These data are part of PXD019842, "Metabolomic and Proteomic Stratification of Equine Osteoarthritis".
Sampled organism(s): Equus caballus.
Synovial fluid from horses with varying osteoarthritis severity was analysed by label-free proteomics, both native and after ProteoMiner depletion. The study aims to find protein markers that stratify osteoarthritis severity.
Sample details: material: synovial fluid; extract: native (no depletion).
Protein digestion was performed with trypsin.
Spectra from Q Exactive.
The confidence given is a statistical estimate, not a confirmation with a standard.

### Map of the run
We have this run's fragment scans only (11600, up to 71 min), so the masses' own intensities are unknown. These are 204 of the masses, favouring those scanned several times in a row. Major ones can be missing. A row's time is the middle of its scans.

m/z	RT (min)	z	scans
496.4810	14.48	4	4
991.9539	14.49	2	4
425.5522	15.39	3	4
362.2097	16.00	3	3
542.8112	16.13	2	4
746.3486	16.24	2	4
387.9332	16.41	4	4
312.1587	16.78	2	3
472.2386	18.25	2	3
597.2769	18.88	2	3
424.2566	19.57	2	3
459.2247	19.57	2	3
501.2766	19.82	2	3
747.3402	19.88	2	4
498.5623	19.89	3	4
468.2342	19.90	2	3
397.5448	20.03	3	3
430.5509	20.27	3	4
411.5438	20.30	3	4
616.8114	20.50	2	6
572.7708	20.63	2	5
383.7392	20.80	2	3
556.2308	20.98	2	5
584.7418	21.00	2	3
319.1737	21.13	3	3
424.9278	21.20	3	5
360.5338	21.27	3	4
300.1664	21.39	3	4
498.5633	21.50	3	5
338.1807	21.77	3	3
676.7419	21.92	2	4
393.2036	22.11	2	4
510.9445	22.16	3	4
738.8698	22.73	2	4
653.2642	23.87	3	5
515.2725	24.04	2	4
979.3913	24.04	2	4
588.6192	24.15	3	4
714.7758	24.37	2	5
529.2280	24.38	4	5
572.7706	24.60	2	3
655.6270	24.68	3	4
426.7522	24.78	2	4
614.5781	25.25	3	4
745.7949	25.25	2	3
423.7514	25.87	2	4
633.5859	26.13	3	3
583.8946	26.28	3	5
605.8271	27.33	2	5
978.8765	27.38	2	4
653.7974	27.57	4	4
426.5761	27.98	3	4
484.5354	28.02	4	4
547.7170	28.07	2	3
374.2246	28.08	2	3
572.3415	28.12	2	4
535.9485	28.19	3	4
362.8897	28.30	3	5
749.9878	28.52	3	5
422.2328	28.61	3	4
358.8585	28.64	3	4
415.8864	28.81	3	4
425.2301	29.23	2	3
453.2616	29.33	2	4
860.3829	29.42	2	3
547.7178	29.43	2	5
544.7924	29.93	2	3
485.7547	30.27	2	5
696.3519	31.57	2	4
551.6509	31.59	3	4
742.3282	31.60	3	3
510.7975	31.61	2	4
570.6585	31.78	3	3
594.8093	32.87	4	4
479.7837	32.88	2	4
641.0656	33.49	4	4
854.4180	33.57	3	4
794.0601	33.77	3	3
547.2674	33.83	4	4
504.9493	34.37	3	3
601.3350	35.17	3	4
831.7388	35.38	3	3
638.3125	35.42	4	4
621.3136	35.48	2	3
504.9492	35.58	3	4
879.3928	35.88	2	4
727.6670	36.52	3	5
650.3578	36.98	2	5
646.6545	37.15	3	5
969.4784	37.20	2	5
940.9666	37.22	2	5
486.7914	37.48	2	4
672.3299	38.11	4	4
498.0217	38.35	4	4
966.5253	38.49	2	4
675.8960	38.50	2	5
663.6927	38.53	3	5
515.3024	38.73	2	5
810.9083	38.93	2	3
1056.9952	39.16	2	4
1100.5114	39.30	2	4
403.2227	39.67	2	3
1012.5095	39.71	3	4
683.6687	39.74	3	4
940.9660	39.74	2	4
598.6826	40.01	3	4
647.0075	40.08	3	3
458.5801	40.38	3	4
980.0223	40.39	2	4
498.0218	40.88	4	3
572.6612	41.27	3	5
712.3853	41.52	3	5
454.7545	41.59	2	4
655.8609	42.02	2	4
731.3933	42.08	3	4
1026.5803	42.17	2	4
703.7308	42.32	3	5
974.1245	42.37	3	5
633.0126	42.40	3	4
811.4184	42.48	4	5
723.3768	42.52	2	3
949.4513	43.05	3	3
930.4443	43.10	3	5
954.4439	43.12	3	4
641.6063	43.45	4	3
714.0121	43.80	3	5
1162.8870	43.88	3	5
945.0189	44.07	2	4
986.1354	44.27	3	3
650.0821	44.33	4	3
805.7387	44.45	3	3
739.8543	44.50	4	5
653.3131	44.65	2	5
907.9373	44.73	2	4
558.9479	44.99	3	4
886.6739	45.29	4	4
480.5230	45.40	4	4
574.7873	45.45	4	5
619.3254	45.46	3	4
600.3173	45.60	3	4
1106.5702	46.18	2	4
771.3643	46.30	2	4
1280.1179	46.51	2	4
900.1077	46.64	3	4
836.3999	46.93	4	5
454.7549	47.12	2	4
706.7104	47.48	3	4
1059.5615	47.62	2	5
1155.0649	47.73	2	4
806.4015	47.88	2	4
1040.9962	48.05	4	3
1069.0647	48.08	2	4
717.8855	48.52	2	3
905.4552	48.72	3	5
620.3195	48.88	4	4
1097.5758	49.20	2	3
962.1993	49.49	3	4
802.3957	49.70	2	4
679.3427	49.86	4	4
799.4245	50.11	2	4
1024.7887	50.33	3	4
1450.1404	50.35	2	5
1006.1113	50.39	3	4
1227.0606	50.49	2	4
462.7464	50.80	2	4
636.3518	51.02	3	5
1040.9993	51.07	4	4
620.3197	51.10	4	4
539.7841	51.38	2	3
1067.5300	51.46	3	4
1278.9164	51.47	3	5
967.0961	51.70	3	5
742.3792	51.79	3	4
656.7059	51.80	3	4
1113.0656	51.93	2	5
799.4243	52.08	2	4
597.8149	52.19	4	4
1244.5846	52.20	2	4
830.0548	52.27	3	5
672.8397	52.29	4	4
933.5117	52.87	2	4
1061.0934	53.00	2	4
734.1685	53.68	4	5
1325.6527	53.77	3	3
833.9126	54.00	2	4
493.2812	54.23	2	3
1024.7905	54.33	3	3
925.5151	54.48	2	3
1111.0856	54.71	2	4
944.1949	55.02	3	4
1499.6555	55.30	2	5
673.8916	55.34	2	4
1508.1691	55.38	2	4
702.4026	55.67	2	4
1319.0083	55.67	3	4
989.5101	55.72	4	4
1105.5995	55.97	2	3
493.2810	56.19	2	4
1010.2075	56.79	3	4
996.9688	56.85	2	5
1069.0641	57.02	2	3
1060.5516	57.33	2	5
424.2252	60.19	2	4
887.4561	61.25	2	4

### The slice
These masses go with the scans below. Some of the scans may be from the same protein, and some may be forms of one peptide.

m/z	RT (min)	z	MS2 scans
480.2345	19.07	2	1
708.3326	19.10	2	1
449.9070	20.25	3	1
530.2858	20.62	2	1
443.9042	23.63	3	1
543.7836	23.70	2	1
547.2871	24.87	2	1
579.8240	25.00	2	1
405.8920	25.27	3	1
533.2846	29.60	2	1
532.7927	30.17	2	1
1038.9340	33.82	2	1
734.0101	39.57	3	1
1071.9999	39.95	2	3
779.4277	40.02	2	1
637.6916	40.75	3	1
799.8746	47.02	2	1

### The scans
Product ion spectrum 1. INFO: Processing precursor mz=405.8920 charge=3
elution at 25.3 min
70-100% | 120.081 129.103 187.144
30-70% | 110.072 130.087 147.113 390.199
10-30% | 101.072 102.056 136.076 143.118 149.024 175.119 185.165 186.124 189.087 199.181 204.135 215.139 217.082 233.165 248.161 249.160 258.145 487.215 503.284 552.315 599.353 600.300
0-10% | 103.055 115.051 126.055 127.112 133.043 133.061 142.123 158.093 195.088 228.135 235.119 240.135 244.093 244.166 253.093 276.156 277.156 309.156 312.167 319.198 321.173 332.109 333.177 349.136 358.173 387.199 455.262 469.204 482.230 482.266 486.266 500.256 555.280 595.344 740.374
Identified fragments: imm(E) = 102.056 | b1 = 115.051 | y1-18 = 129.103 | y1-17 = 130.087 | y1 = 147.113 | int(IGG) = 228.135 | int(GGE) = 244.093 | y2-18 = 258.145 | y2 = 276.156 | y3 = 333.177 | b3 = 358.173 | y4 = 390.199 | b4-18 = 469.204 | b4 = 487.215 | y5 = 503.284 | b5 = 600.300
Best hit: [Carbamidomethyl]-GDKELLIGGEK (confidence 0.75); GDK[Carbamidomethyl]ELLIGGEK (confidence 0.05); anything else (confidence 0.20)
The peaks do not settle the modification site.
From: Fibrinogen alpha chain (FGA, A0A3Q2HTG2)

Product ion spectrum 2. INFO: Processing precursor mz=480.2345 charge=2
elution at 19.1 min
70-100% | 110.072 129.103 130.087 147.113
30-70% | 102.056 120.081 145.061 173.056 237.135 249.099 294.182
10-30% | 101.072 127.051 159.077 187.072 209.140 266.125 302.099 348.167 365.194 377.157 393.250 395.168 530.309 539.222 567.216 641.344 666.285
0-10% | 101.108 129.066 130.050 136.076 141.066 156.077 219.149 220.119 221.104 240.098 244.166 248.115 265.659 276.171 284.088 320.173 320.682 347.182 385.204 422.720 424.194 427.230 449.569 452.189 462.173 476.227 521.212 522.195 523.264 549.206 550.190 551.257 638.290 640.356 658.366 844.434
Identified fragments: imm(Q) = 101.072 | imm(K) = 101.108 | imm(E) = 102.056 | imm(H) = 110.072 | imm(F) = 120.081 | y1-18 = 129.103 | y1-17 = 130.087 | a2 = 145.061 | y1 = 147.113 | int(GE-28) = 159.077 | b2 = 173.056 | int(GE) = 187.072 | int(HV-28) = 209.140 | int(HV) = 237.135 | y4^2+ = 265.659 | int(QH) = 266.125 | y2-18 = 276.171 | b3-18 = 284.088 | y2 = 294.182 | b3 = 302.099 | int(QHV) = 365.194 | int(EQH-18) = 377.157 | y6-18^2+ = 385.204 | y3 = 393.250 | int(EQH) = 395.168 | y7^2+ = 422.720 | int(GEQH) = 452.189 | y4 = 530.309 | a5 = 539.222 | b5-18 = 549.206 | b5-17 = 550.190 | b5 = 567.216 | a6 = 638.290 | y5-17 = 641.344 | y5 = 658.366 | b6 = 666.285 | y7 = 844.434
Best hit: DGEQHVFK (confidence 0.99)
From: Complement factor B (CFB, A0A3Q2IDD2)

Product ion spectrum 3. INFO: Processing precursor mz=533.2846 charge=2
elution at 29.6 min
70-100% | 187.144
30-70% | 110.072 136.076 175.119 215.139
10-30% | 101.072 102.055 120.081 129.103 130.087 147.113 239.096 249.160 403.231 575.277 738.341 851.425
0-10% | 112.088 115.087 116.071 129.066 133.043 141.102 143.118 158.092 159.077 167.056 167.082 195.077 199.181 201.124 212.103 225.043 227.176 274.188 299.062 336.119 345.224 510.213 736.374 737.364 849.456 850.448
Identified fragments: imm(E) = 102.055 | imm(R-17) = 112.088 | imm(Y) = 136.076 | y1-17 = 158.092 | y1 = 175.119 | a2 = 187.144 | int(LI-28) = 199.181 | b2 = 215.139 | int(LI) = 227.176 | y5 = 575.277 | y6 = 738.341 | y7 = 851.425
Best hit: TLIYGVN[Deamidated]ER (confidence 0.80); anything else (confidence 0.20)
From: a variant or close relative of Immmunoglobulin lambda light chain variable region (IGL, A0A0A1E6K4), if the peptide is right

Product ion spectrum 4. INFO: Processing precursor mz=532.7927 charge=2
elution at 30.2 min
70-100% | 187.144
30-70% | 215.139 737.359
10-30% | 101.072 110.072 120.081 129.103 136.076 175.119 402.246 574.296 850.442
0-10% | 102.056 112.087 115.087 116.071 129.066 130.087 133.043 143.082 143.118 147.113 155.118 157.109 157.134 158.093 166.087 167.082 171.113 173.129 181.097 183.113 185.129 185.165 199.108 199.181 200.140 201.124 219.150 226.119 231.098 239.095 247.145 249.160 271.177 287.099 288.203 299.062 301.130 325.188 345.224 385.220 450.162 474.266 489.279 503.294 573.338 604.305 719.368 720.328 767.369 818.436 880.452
Identified fragments: imm(E) = 102.056 | imm(R-17) = 112.087 | imm(Y) = 136.076 | y1-18 = 157.109 | y1-17 = 158.093 | y1 = 175.119 | a2 = 187.144 | b2 = 215.139 | y5 = 574.296 | y6-17 = 720.328 | y6 = 737.359 | y7 = 850.442
Best hit: TLIYGVNER (confidence 0.95)
From: a variant or close relative of Immmunoglobulin lambda light chain variable region (IGL, A0A0A1E6K4)

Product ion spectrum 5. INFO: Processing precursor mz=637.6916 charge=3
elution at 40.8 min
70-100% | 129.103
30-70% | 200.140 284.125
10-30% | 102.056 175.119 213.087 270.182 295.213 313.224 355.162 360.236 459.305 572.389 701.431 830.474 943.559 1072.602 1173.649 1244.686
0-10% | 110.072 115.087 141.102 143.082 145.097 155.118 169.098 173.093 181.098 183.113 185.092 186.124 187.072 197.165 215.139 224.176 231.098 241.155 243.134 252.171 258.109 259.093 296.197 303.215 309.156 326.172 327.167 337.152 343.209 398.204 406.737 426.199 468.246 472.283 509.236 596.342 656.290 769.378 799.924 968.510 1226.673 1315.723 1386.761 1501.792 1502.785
Identified fragments: imm(E) = 102.056 | int(AA-28) = 115.087 | int(AA) = 143.082 | int(AT-28) = 145.097 | int(AT) = 173.093 | y1 = 175.119 | b2-17 = 183.113 | int(PD-28) = 185.092 | int(GK) = 186.124 | int(DA) = 187.072 | b2 = 200.140 | int(PD) = 213.087 | int(EL-28) = 215.139 | int(TE) = 231.098 | int(EL) = 243.134 | int(DAA) = 258.109 | int(EE) = 259.093 | int(LVG) = 270.182 | int(PDA) = 284.125 | b3-18 = 295.213 | b3-17 = 296.197 | y2 = 303.215 | b3 = 313.224 | int(LPD) = 326.172 | y3-17 = 343.209 | int(PDAA) = 355.162 | y3 = 360.236 | y7-18^2+ = 406.737 | int(PDAAA) = 426.199 | y4 = 459.305 | y8^2+ = 472.283 | y5 = 572.389 | b6 = 596.342 | y6 = 701.431 | y15^2+ = 799.924 | y7 = 830.474 | y8 = 943.559 | b10 = 968.510 | y9 = 1072.602 | y10 = 1173.649 | y11-18 = 1226.673 | y11 = 1244.686 | y12 = 1315.723 | y13 = 1386.761 | y14 = 1501.792 | y14 M+1 = 1502.785
Best hit: AKLPDAAATELEELVGKR (confidence 0.99)
From: Vitamin D-binding protein (GC, F6T0P6)

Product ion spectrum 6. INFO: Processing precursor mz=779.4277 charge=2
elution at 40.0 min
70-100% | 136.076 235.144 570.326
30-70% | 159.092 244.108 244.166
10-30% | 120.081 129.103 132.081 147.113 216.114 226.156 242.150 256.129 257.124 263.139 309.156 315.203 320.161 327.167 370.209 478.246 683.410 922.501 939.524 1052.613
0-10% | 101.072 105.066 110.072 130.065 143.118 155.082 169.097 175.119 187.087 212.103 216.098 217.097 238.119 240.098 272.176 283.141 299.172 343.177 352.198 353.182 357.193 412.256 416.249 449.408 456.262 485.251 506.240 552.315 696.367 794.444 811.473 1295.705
Identified fragments: imm(Q) = 101.072 | y1-18 = 129.103 | imm(Y) = 136.076 | y1 = 147.113 | int(PG) = 155.082 | imm(W) = 159.092 | int(AP) = 169.097 | y2-18 = 226.156 | int(PGT-18) = 238.119 | int(QI) = 242.150 | y2 = 244.166 | int(PGT) = 256.129 | int(QQ) = 257.124 | y3 = 315.203 | int(PGTA) = 327.167 | int(VAW) = 357.193 | int(QQI) = 370.209 | y4 = 416.249 | b4 = 456.262 | y6-18 = 552.315 | y6 = 570.326 | y7 = 683.410 | y8-17 = 794.444 | y8 = 811.473 | y9-17 = 922.501 | y9 = 939.524
Best hit: VVAWYQQIPGTAPK (confidence 0.99)
From: a variant or close relative of Immmunoglobulin lambda light chain variable region (IGL, A0A0A1E6K4)

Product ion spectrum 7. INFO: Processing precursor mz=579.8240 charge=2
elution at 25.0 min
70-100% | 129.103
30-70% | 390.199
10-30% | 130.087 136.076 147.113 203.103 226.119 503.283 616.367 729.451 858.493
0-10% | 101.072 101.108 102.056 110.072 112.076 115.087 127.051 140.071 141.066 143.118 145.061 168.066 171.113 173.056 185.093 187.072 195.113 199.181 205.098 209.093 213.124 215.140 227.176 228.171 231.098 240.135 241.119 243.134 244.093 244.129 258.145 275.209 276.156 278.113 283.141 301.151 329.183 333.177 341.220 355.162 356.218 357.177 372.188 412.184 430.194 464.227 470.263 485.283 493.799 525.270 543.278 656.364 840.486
Identified fragments: imm(K) = 101.108 | imm(E) = 102.056 | y1-18 = 129.103 | y1-17 = 130.087 | int(IG-28) = 143.118 | a2 = 145.061 | y1 = 147.113 | int(IG) = 171.113 | b2 = 173.056 | int(GE) = 187.072 | int(LL-28) = 199.181 | int(EL-28) = 215.140 | int(LL) = 227.176 | int(EL) = 243.134 | int(GGE) = 244.093 | int(DK) = 244.129 | y2-18 = 258.145 | y2 = 276.156 | b3-18 = 283.141 | b3 = 301.151 | y3 = 333.177 | int(LIGG) = 341.220 | int(ELL) = 356.218 | int(IGGE) = 357.177 | y4-18 = 372.188 | y4 = 390.199 | b4-18 = 412.184 | b4 = 430.194 | y9-17^2+ = 485.283 | y9^2+ = 493.799 | y5 = 503.283 | b5-18 = 525.270 | b5 = 543.278 | y6 = 616.367 | b6 = 656.364 | y7 = 729.451 | y8-18 = 840.486 | y8 = 858.493
Best hit: GDKELLIGGEK (confidence 0.99)
From: Fibrinogen alpha chain (FGA, A0A3Q2HTG2)

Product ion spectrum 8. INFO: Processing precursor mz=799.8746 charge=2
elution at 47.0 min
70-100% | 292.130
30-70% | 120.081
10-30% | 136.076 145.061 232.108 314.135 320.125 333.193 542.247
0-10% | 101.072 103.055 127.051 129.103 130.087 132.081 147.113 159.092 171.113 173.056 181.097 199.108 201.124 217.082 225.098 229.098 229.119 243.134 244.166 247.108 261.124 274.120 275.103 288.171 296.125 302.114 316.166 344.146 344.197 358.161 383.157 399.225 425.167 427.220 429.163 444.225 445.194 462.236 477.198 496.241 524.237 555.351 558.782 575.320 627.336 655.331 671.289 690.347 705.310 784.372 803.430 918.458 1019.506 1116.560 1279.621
Identified fragments: imm(F) = 120.081 | y1-18 = 129.103 | y1-17 = 130.087 | imm(Y) = 136.076 | a1 = 145.061 | y1 = 147.113 | imm(W) = 159.092 | int(PT-28) = 171.113 | b1 = 173.056 | int(PT-18) = 181.097 | int(PT) = 199.108 | int(DI-28) = 201.124 | int(TD) = 217.082 | int(DI) = 229.119 | int(IE) = 243.134 | int(YP) = 261.124 | a2 = 292.130 | int(PTD-18) = 296.125 | b2-18 = 302.114 | int(PTD) = 314.135 | y2-17 = 316.166 | b2 = 320.125 | y2 = 333.193 | int(DID) = 344.146 | int(DIE) = 358.161 | int(PTDI) = 427.220 | y3-18 = 444.225 | int(TDID) = 445.194 | y3 = 462.236 | int(YPTD) = 477.198 | int(PTDID) = 542.247 | y9^2+ = 558.782 | y4 = 575.320 | int(PTDIDI) = 655.331 | y5 = 690.347 | y6 = 803.430 | y7 = 918.458 | y8 = 1019.506 | y9 = 1116.560 | y10 = 1279.621
Best hit: [Carbamidomethyl]-DFYPTDIDIEWK (confidence 0.75); D[Carbamidomethyl]FYPTDIDIEWK (confidence 0.10)
The peaks do not settle the modification site.
From: Immunoglobulin heavy constant mu (IGHM, A0A5F5PLA4)

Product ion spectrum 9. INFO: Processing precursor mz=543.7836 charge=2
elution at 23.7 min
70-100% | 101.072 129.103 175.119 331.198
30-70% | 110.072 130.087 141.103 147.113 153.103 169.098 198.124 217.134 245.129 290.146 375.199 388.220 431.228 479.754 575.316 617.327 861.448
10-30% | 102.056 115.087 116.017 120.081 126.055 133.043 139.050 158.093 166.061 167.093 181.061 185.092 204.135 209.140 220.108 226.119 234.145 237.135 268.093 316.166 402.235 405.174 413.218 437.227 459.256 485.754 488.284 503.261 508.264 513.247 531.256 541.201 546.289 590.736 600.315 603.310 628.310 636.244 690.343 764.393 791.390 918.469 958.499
Identified fragments: a1 = 101.072 | imm(F) = 120.081 | y1-18 = 129.103 | y1-17 = 130.087 | y1 = 147.113 | a2 = 198.124 | b2 = 226.119 | y2 = 234.145 | int(PFA) = 316.166 | y3 = 331.198 | y4 = 402.235 | int(PPFA) = 413.218 | y9^2+ = 431.228 | y10^2+ = 479.754 | int(PFAGSA) = 531.256 | y6 = 546.289 | y7 = 617.327 | y8 = 764.393 | y9 = 861.448 | y10 = 958.499
Best hit: [Carbamidomethyl]-APPFAGSAPSK (confidence 0.85); anything else (confidence 0.15)
From: Alpha-1-B glycoprotein (A1BG, F6VJR6)

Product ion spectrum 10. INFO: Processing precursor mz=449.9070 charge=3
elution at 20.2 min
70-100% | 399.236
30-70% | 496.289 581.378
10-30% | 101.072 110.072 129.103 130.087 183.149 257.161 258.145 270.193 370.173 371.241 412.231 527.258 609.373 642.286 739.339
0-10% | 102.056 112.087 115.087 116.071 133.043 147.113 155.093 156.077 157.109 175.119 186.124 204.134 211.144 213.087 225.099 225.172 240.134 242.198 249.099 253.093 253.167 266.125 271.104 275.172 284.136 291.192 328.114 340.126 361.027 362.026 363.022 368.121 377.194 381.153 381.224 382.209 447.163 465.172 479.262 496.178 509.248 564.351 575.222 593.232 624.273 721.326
Identified fragments: imm(Q) = 101.072 | imm(E) = 102.056 | imm(H) = 110.072 | imm(R-17) = 112.087 | y1-18 = 129.103 | y1-17 = 130.087 | y1 = 147.113 | int(PI-28) = 183.149 | int(PI) = 211.144 | int(PD) = 213.087 | int(N[Deamidated]H-28) = 225.099 | b4-17^2+ = 240.134 | a2 = 242.198 | int(N[Deamidated]H) = 253.093 | b2-17 = 253.167 | y2-18 = 257.161 | y2-17 = 258.145 | int(HQ) = 266.125 | b2 = 270.193 | y2 = 275.172 | int(PDN[Deamidated]) = 328.114 | int(DN[Deamidated]H) = 368.121 | y6^2+ = 370.173 | a3 = 371.241 | int(N[Deamidated]HQ) = 381.153 | b3-18 = 381.224 | b3-17 = 382.209 | b3 = 399.236 | y3 = 412.231 | int(PDN[Deamidated]H) = 465.172 | b4-17 = 479.262 | int(DN[Deamidated]HQ) = 496.178 | b4 = 496.289 | y4-18 = 509.248 | y4 = 527.258 | a5 = 581.378 | int(PDN[Deamidated]HQ) = 593.232 | b5 = 609.373 | y5-18 = 624.273 | y5 = 642.286 | y6-18 = 721.326 | y6 = 739.339
Best hit: RIEPIPDN[Deamidated]HQK (confidence 0.99)
From: Immunoglobulin heavy constant mu (IGHM, A0A3Q2I9S7) (or a close relative)

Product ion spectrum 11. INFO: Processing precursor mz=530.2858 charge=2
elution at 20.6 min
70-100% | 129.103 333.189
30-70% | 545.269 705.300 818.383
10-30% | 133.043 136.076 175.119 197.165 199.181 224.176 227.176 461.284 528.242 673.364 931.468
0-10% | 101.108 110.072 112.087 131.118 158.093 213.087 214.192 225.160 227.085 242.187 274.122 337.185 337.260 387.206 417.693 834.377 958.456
Identified fragments: a1 = 101.108 | imm(R-17) = 112.087 | imm(C(cam)) = 133.043 | y1-17 = 158.093 | y1 = 175.119 | a2 = 214.192 | b2-18 = 224.176 | b2-17 = 225.160 | b2 = 242.187 | b3-18 = 337.260 | y6 = 705.300 | y7 = 818.383 | y8 = 931.468
Best hit: KLLAPDC[Carbamidomethyl]SR (confidence 0.99)
From: Unconventional myosin-VIIb (MYO7B, A0A5F5PGA0)

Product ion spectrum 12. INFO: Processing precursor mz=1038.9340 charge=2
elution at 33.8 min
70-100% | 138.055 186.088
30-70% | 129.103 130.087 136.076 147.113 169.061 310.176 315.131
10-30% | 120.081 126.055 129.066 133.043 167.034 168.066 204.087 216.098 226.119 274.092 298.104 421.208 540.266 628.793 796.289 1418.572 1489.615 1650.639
Identified fragments: imm(F) = 120.081 | y1-18 = 129.103 | y1-17 = 130.087 | imm(C(cam)) = 133.043 | imm(Y) = 136.076 | y1 = 147.113 | b2-17 = 169.061 | b2 = 186.088 | int(NT) = 216.098 | b3-17 = 298.104 | y2 = 310.176 | b3 = 315.131 | y3-18 = 421.208 | y4 = 540.266 | b7 = 796.289 | y11 = 1418.572 | y12 = 1489.615
Best hit: GQELC[Carbamidomethyl]ADYSENTFTEYK plus a sodium ion in place of a proton (+21.982 Da), site not determined (confidence 0.90)
From: Vitamin D-binding protein (GC, F6T0P6)

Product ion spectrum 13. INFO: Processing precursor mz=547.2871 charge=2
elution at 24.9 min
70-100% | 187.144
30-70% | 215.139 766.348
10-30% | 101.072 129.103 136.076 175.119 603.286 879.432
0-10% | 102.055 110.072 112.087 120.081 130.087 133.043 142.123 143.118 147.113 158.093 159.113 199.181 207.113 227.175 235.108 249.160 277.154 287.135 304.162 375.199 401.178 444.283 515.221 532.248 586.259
Identified fragments: imm(E) = 102.055 | imm(R-17) = 112.087 | imm(Y) = 136.076 | y1-17 = 158.093 | y1 = 175.119 | a2 = 187.144 | int(LI-28) = 199.181 | int(YA-28) = 207.113 | b2 = 215.139 | int(LI) = 227.175 | int(YA) = 235.108 | int(IY-28) = 249.160 | int(IY) = 277.154 | y2-17 = 287.135 | y2 = 304.162 | y3-17 = 401.178 | y4-17 = 515.221 | y4 = 532.248 | y5-17 = 586.259 | y5 = 603.286 | y6 = 766.348 | y7 = 879.432
Best hit: TLIYANNER (confidence 0.99)
From: a variant or close relative of Immmunoglobulin lambda light chain variable region (IGL, A0A0A1E6K4)

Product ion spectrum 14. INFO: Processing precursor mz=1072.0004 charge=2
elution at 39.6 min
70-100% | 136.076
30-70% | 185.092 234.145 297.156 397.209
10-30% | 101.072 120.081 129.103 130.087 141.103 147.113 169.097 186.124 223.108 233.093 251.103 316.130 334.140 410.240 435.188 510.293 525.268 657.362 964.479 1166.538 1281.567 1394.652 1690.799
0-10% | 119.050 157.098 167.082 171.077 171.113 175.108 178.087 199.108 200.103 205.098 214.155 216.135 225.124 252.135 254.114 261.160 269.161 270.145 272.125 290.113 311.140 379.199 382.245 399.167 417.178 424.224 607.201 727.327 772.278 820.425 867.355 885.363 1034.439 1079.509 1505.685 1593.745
Identified fragments: imm(Q) = 101.072 | imm(F) = 120.081 | y1-18 = 129.103 | y1-17 = 130.087 | imm(Y) = 136.076 | int(PA-28) = 141.103 | y1 = 147.113 | int(PA) = 169.097 | int(TP-28) = 171.113 | int(TP) = 199.108 | int(AQ) = 200.103 | y2-18 = 216.135 | a2 = 223.108 | b2-18 = 233.093 | y2 = 234.145 | b2 = 251.103 | int(TPA-18) = 252.135 | int(FL) = 261.160 | int(TPA) = 270.145 | int(PAQ) = 297.156 | int(YF) = 311.140 | b3-18 = 334.140 | y3-18 = 379.199 | y3 = 397.209 | int(PAQL) = 410.240 | int(YFL) = 424.224 | b4-18 = 435.188 | y4 = 510.293 | int(PAQLD) = 525.268 | y5 = 657.362 | y6 = 820.425 | y8 = 964.479 | y9 = 1079.509 | y10 = 1166.538 | y11 = 1281.567 | y12 = 1394.652 | y13-17 = 1505.685 | y14 = 1593.745 | y15 = 1690.799
Best hit: YSTTPAQLDSDGSYFLYSK (confidence 0.99)
From: Immunoglobulin heavy constant mu (IGHM, A0A5F5PLA4)

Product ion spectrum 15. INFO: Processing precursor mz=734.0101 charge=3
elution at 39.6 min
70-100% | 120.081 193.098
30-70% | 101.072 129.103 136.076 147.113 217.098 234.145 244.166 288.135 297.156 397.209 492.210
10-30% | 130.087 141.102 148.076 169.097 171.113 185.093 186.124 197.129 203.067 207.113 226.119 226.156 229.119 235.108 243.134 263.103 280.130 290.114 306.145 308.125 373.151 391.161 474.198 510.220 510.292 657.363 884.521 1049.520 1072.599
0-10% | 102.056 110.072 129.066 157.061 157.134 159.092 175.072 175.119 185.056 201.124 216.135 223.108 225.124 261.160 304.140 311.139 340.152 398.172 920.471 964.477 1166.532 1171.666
Relative to scan 14, the neutral mass is about 57.02 Da heavier. The peaks in common include that scan's y1, y2, y3, y4, y5, y8 and y10. Shifted by that mass: scan 14's b2 to 308.125.
Identified fragments: imm(Q) = 101.072 | imm(F) = 120.081 | y1-18 = 129.103 | y1-17 = 130.087 | imm(Y) = 136.076 | int(PA-28) = 141.102 | y1 = 147.113 | int(PA) = 169.097 | int(DS-28) = 175.072 | int(DS-18) = 185.056 | a1 = 193.098 | int(LD-28) = 201.124 | int(DS) = 203.067 | y2-18 = 216.135 | int(LD) = 229.119 | y2 = 234.145 | int(FL) = 261.160 | a2 = 280.130 | b2-18 = 290.114 | int(PAQ) = 297.156 | b2 = 308.125 | int(YF) = 311.139 | b3-18 = 391.161 | y3 = 397.209 | int(SYF) = 398.172 | b4-18 = 492.210 | b4 = 510.220 | y4 = 510.292 | y5 = 657.363 | y8 = 964.477 | y10 = 1166.532
Best hit: [Carbamidomethyl]-YSTTPAQLDSDGSYFLYSK (confidence 0.75); anything else (confidence 0.25)
From: Immunoglobulin heavy constant mu (IGHM, A0A5F5PLA4), if the peptide is right

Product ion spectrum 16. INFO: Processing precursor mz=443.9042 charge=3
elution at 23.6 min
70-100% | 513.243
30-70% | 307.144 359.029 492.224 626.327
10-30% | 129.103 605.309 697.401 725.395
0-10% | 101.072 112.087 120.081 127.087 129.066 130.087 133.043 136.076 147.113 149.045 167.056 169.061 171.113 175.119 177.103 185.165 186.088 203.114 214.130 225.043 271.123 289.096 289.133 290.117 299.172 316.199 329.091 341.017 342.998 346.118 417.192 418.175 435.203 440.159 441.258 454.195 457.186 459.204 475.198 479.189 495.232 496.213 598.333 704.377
Identified fragments: imm(Q) = 101.072 | imm(R-17) = 112.087 | y1-18 = 129.103 | y1-17 = 130.087 | imm(C(cam)) = 133.043 | y1 = 147.113 | int(IG) = 171.113 | int(GQ) = 186.088 | b1 = 214.130 | int(QC[Carbamidomethyl]) = 289.096 | y2-18 = 289.133 | y2-17 = 290.117 | int(IGQ) = 299.172 | y2 = 307.144 | int(GQC[Carbamidomethyl]) = 346.118 | y3-18 = 417.192 | y3-17 = 418.175 | y3 = 435.203 | int(IGQC[Carbamidomethyl]) = 459.204 | y4-17 = 475.198 | y4 = 492.224 | b4-18 = 495.232 | b4-17 = 496.213 | b4 = 513.243 | a5 = 598.333 | y5 = 605.309 | b5 = 626.327 | a6 = 697.401 | y6 = 704.377 | b6 = 725.395
Best hit: [Carbamidomethyl]-RPSDIVIGQC[Carbamidomethyl]K (confidence 0.90)
From: Histidine-rich glycoprotein (hrg, A0A915VF08)

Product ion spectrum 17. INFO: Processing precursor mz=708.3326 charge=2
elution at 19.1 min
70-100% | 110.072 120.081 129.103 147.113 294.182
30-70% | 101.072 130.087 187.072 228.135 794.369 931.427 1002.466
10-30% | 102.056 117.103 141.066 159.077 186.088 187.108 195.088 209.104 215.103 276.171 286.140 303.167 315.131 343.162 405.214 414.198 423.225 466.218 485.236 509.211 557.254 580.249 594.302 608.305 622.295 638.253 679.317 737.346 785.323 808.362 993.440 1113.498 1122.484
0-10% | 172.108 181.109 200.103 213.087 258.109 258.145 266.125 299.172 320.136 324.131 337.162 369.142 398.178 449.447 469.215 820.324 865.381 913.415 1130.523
Identified fragments: imm(Q) = 101.072 | imm(E) = 102.056 | imm(H) = 110.072 | imm(F) = 120.081 | y1-18 = 129.103 | y1-17 = 130.087 | y1 = 147.113 | a2 = 159.077 | int(QA-28) = 172.108 | int(AH-28) = 181.109 | int(GQ) = 186.088 | b2 = 187.072 | int(DV-28) = 187.108 | int(HG) = 195.088 | int(QA) = 200.103 | int(AH) = 209.104 | int(DV) = 215.103 | int(VQ) = 228.135 | int(QE) = 258.109 | a3 = 258.145 | int(AHG) = 266.125 | y2-18 = 276.171 | b3 = 286.140 | y2 = 294.182 | int(VQA) = 299.172 | int(EGQ) = 315.131 | int(HGE) = 324.131 | int(QAH) = 337.162 | int(DVQ) = 343.162 | y3-18 = 405.214 | b4 = 414.198 | y3 = 423.225 | y8^2+ = 466.218 | b5 = 485.236 | y10-17^2+ = 557.254 | a6 = 594.302 | y5 = 608.305 | b6 = 622.295 | b7 = 679.317 | y6 = 737.346 | y7 = 794.369 | b8 = 808.362 | b9 = 865.381 | y8-18 = 913.415 | y8 = 931.427 | b10 = 993.440 | y9 = 1002.466 | y10-17 = 1113.498 | b11 = 1122.484 | y10 = 1130.523
Best hit: ADVQAHGEGQEFK (confidence 0.99)
From: Inter-alpha-trypsin inhibitor heavy chain H1 (ITIH1, A0A9L0S1S1)

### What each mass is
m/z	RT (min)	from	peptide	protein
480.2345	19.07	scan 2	DGEQHVFK	CFB
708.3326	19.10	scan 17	ADVQAHGEGQEFK	ITIH1
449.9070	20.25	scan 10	RIEPIPDN[Deamidated]HQK	IGHM (or a close relative)
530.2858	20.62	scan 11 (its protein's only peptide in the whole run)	KLLAPDC[Carbamidomethyl]SR	MYO7B (rests on one peptide)
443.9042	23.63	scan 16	[Carbamidomethyl]-RPSDIVIGQC[Carbamidomethyl]K	hrg
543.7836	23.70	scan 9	[Carbamidomethyl]-APPFAGSAPSK	A1BG
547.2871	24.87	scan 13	TLIYANNER	a variant or close relative of IGL
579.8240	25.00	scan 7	GDKELLIGGEK	FGA
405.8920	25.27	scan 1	[Carbamidomethyl]-GDKELLIGGEK (site uncertain)	FGA
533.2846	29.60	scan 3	TLIYGVN[Deamidated]ER (uncertain)	a variant or close relative of IGL, if the peptide is right
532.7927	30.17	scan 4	TLIYGVNER	a variant or close relative of IGL
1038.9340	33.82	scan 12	GQELC[Carbamidomethyl]ADYSENTFTEYK plus a sodium ion in place of a proton (+21.982 Da), site not determined	Vitamin D-binding protein (F6T0P6)
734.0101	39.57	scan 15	[Carbamidomethyl]-YSTTPAQLDSDGSYFLYSK (uncertain)	IGHM, if the peptide is right
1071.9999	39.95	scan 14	YSTTPAQLDSDGSYFLYSK	IGHM
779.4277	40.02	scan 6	VVAWYQQIPGTAPK	a variant or close relative of IGL
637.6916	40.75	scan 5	AKLPDAAATELEELVGKR	Vitamin D-binding protein (F6T0P6)
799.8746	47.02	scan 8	[Carbamidomethyl]-DFYPTDIDIEWK (site uncertain)	IGHM

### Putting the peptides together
- Scans 4, 6 and 13: 3 peptides of Immmunoglobulin lambda light chain variable region (IGL, A0A0A1E6K4) or of its close relatives. Scan 3 may belong here too.
- Scans 5 and 12: 2 peptides of Vitamin D-binding protein (GC, F6T0P6). These scans cover residues 417-433 and 442-459 of its 488 residues.
- Scans 8 and 14: 2 peptides of Immunoglobulin heavy constant mu (IGHM, A0A5F5PLA4). These scans cover residues 378-389 and 400-418 of its 525 residues. Scan 15 may belong here too.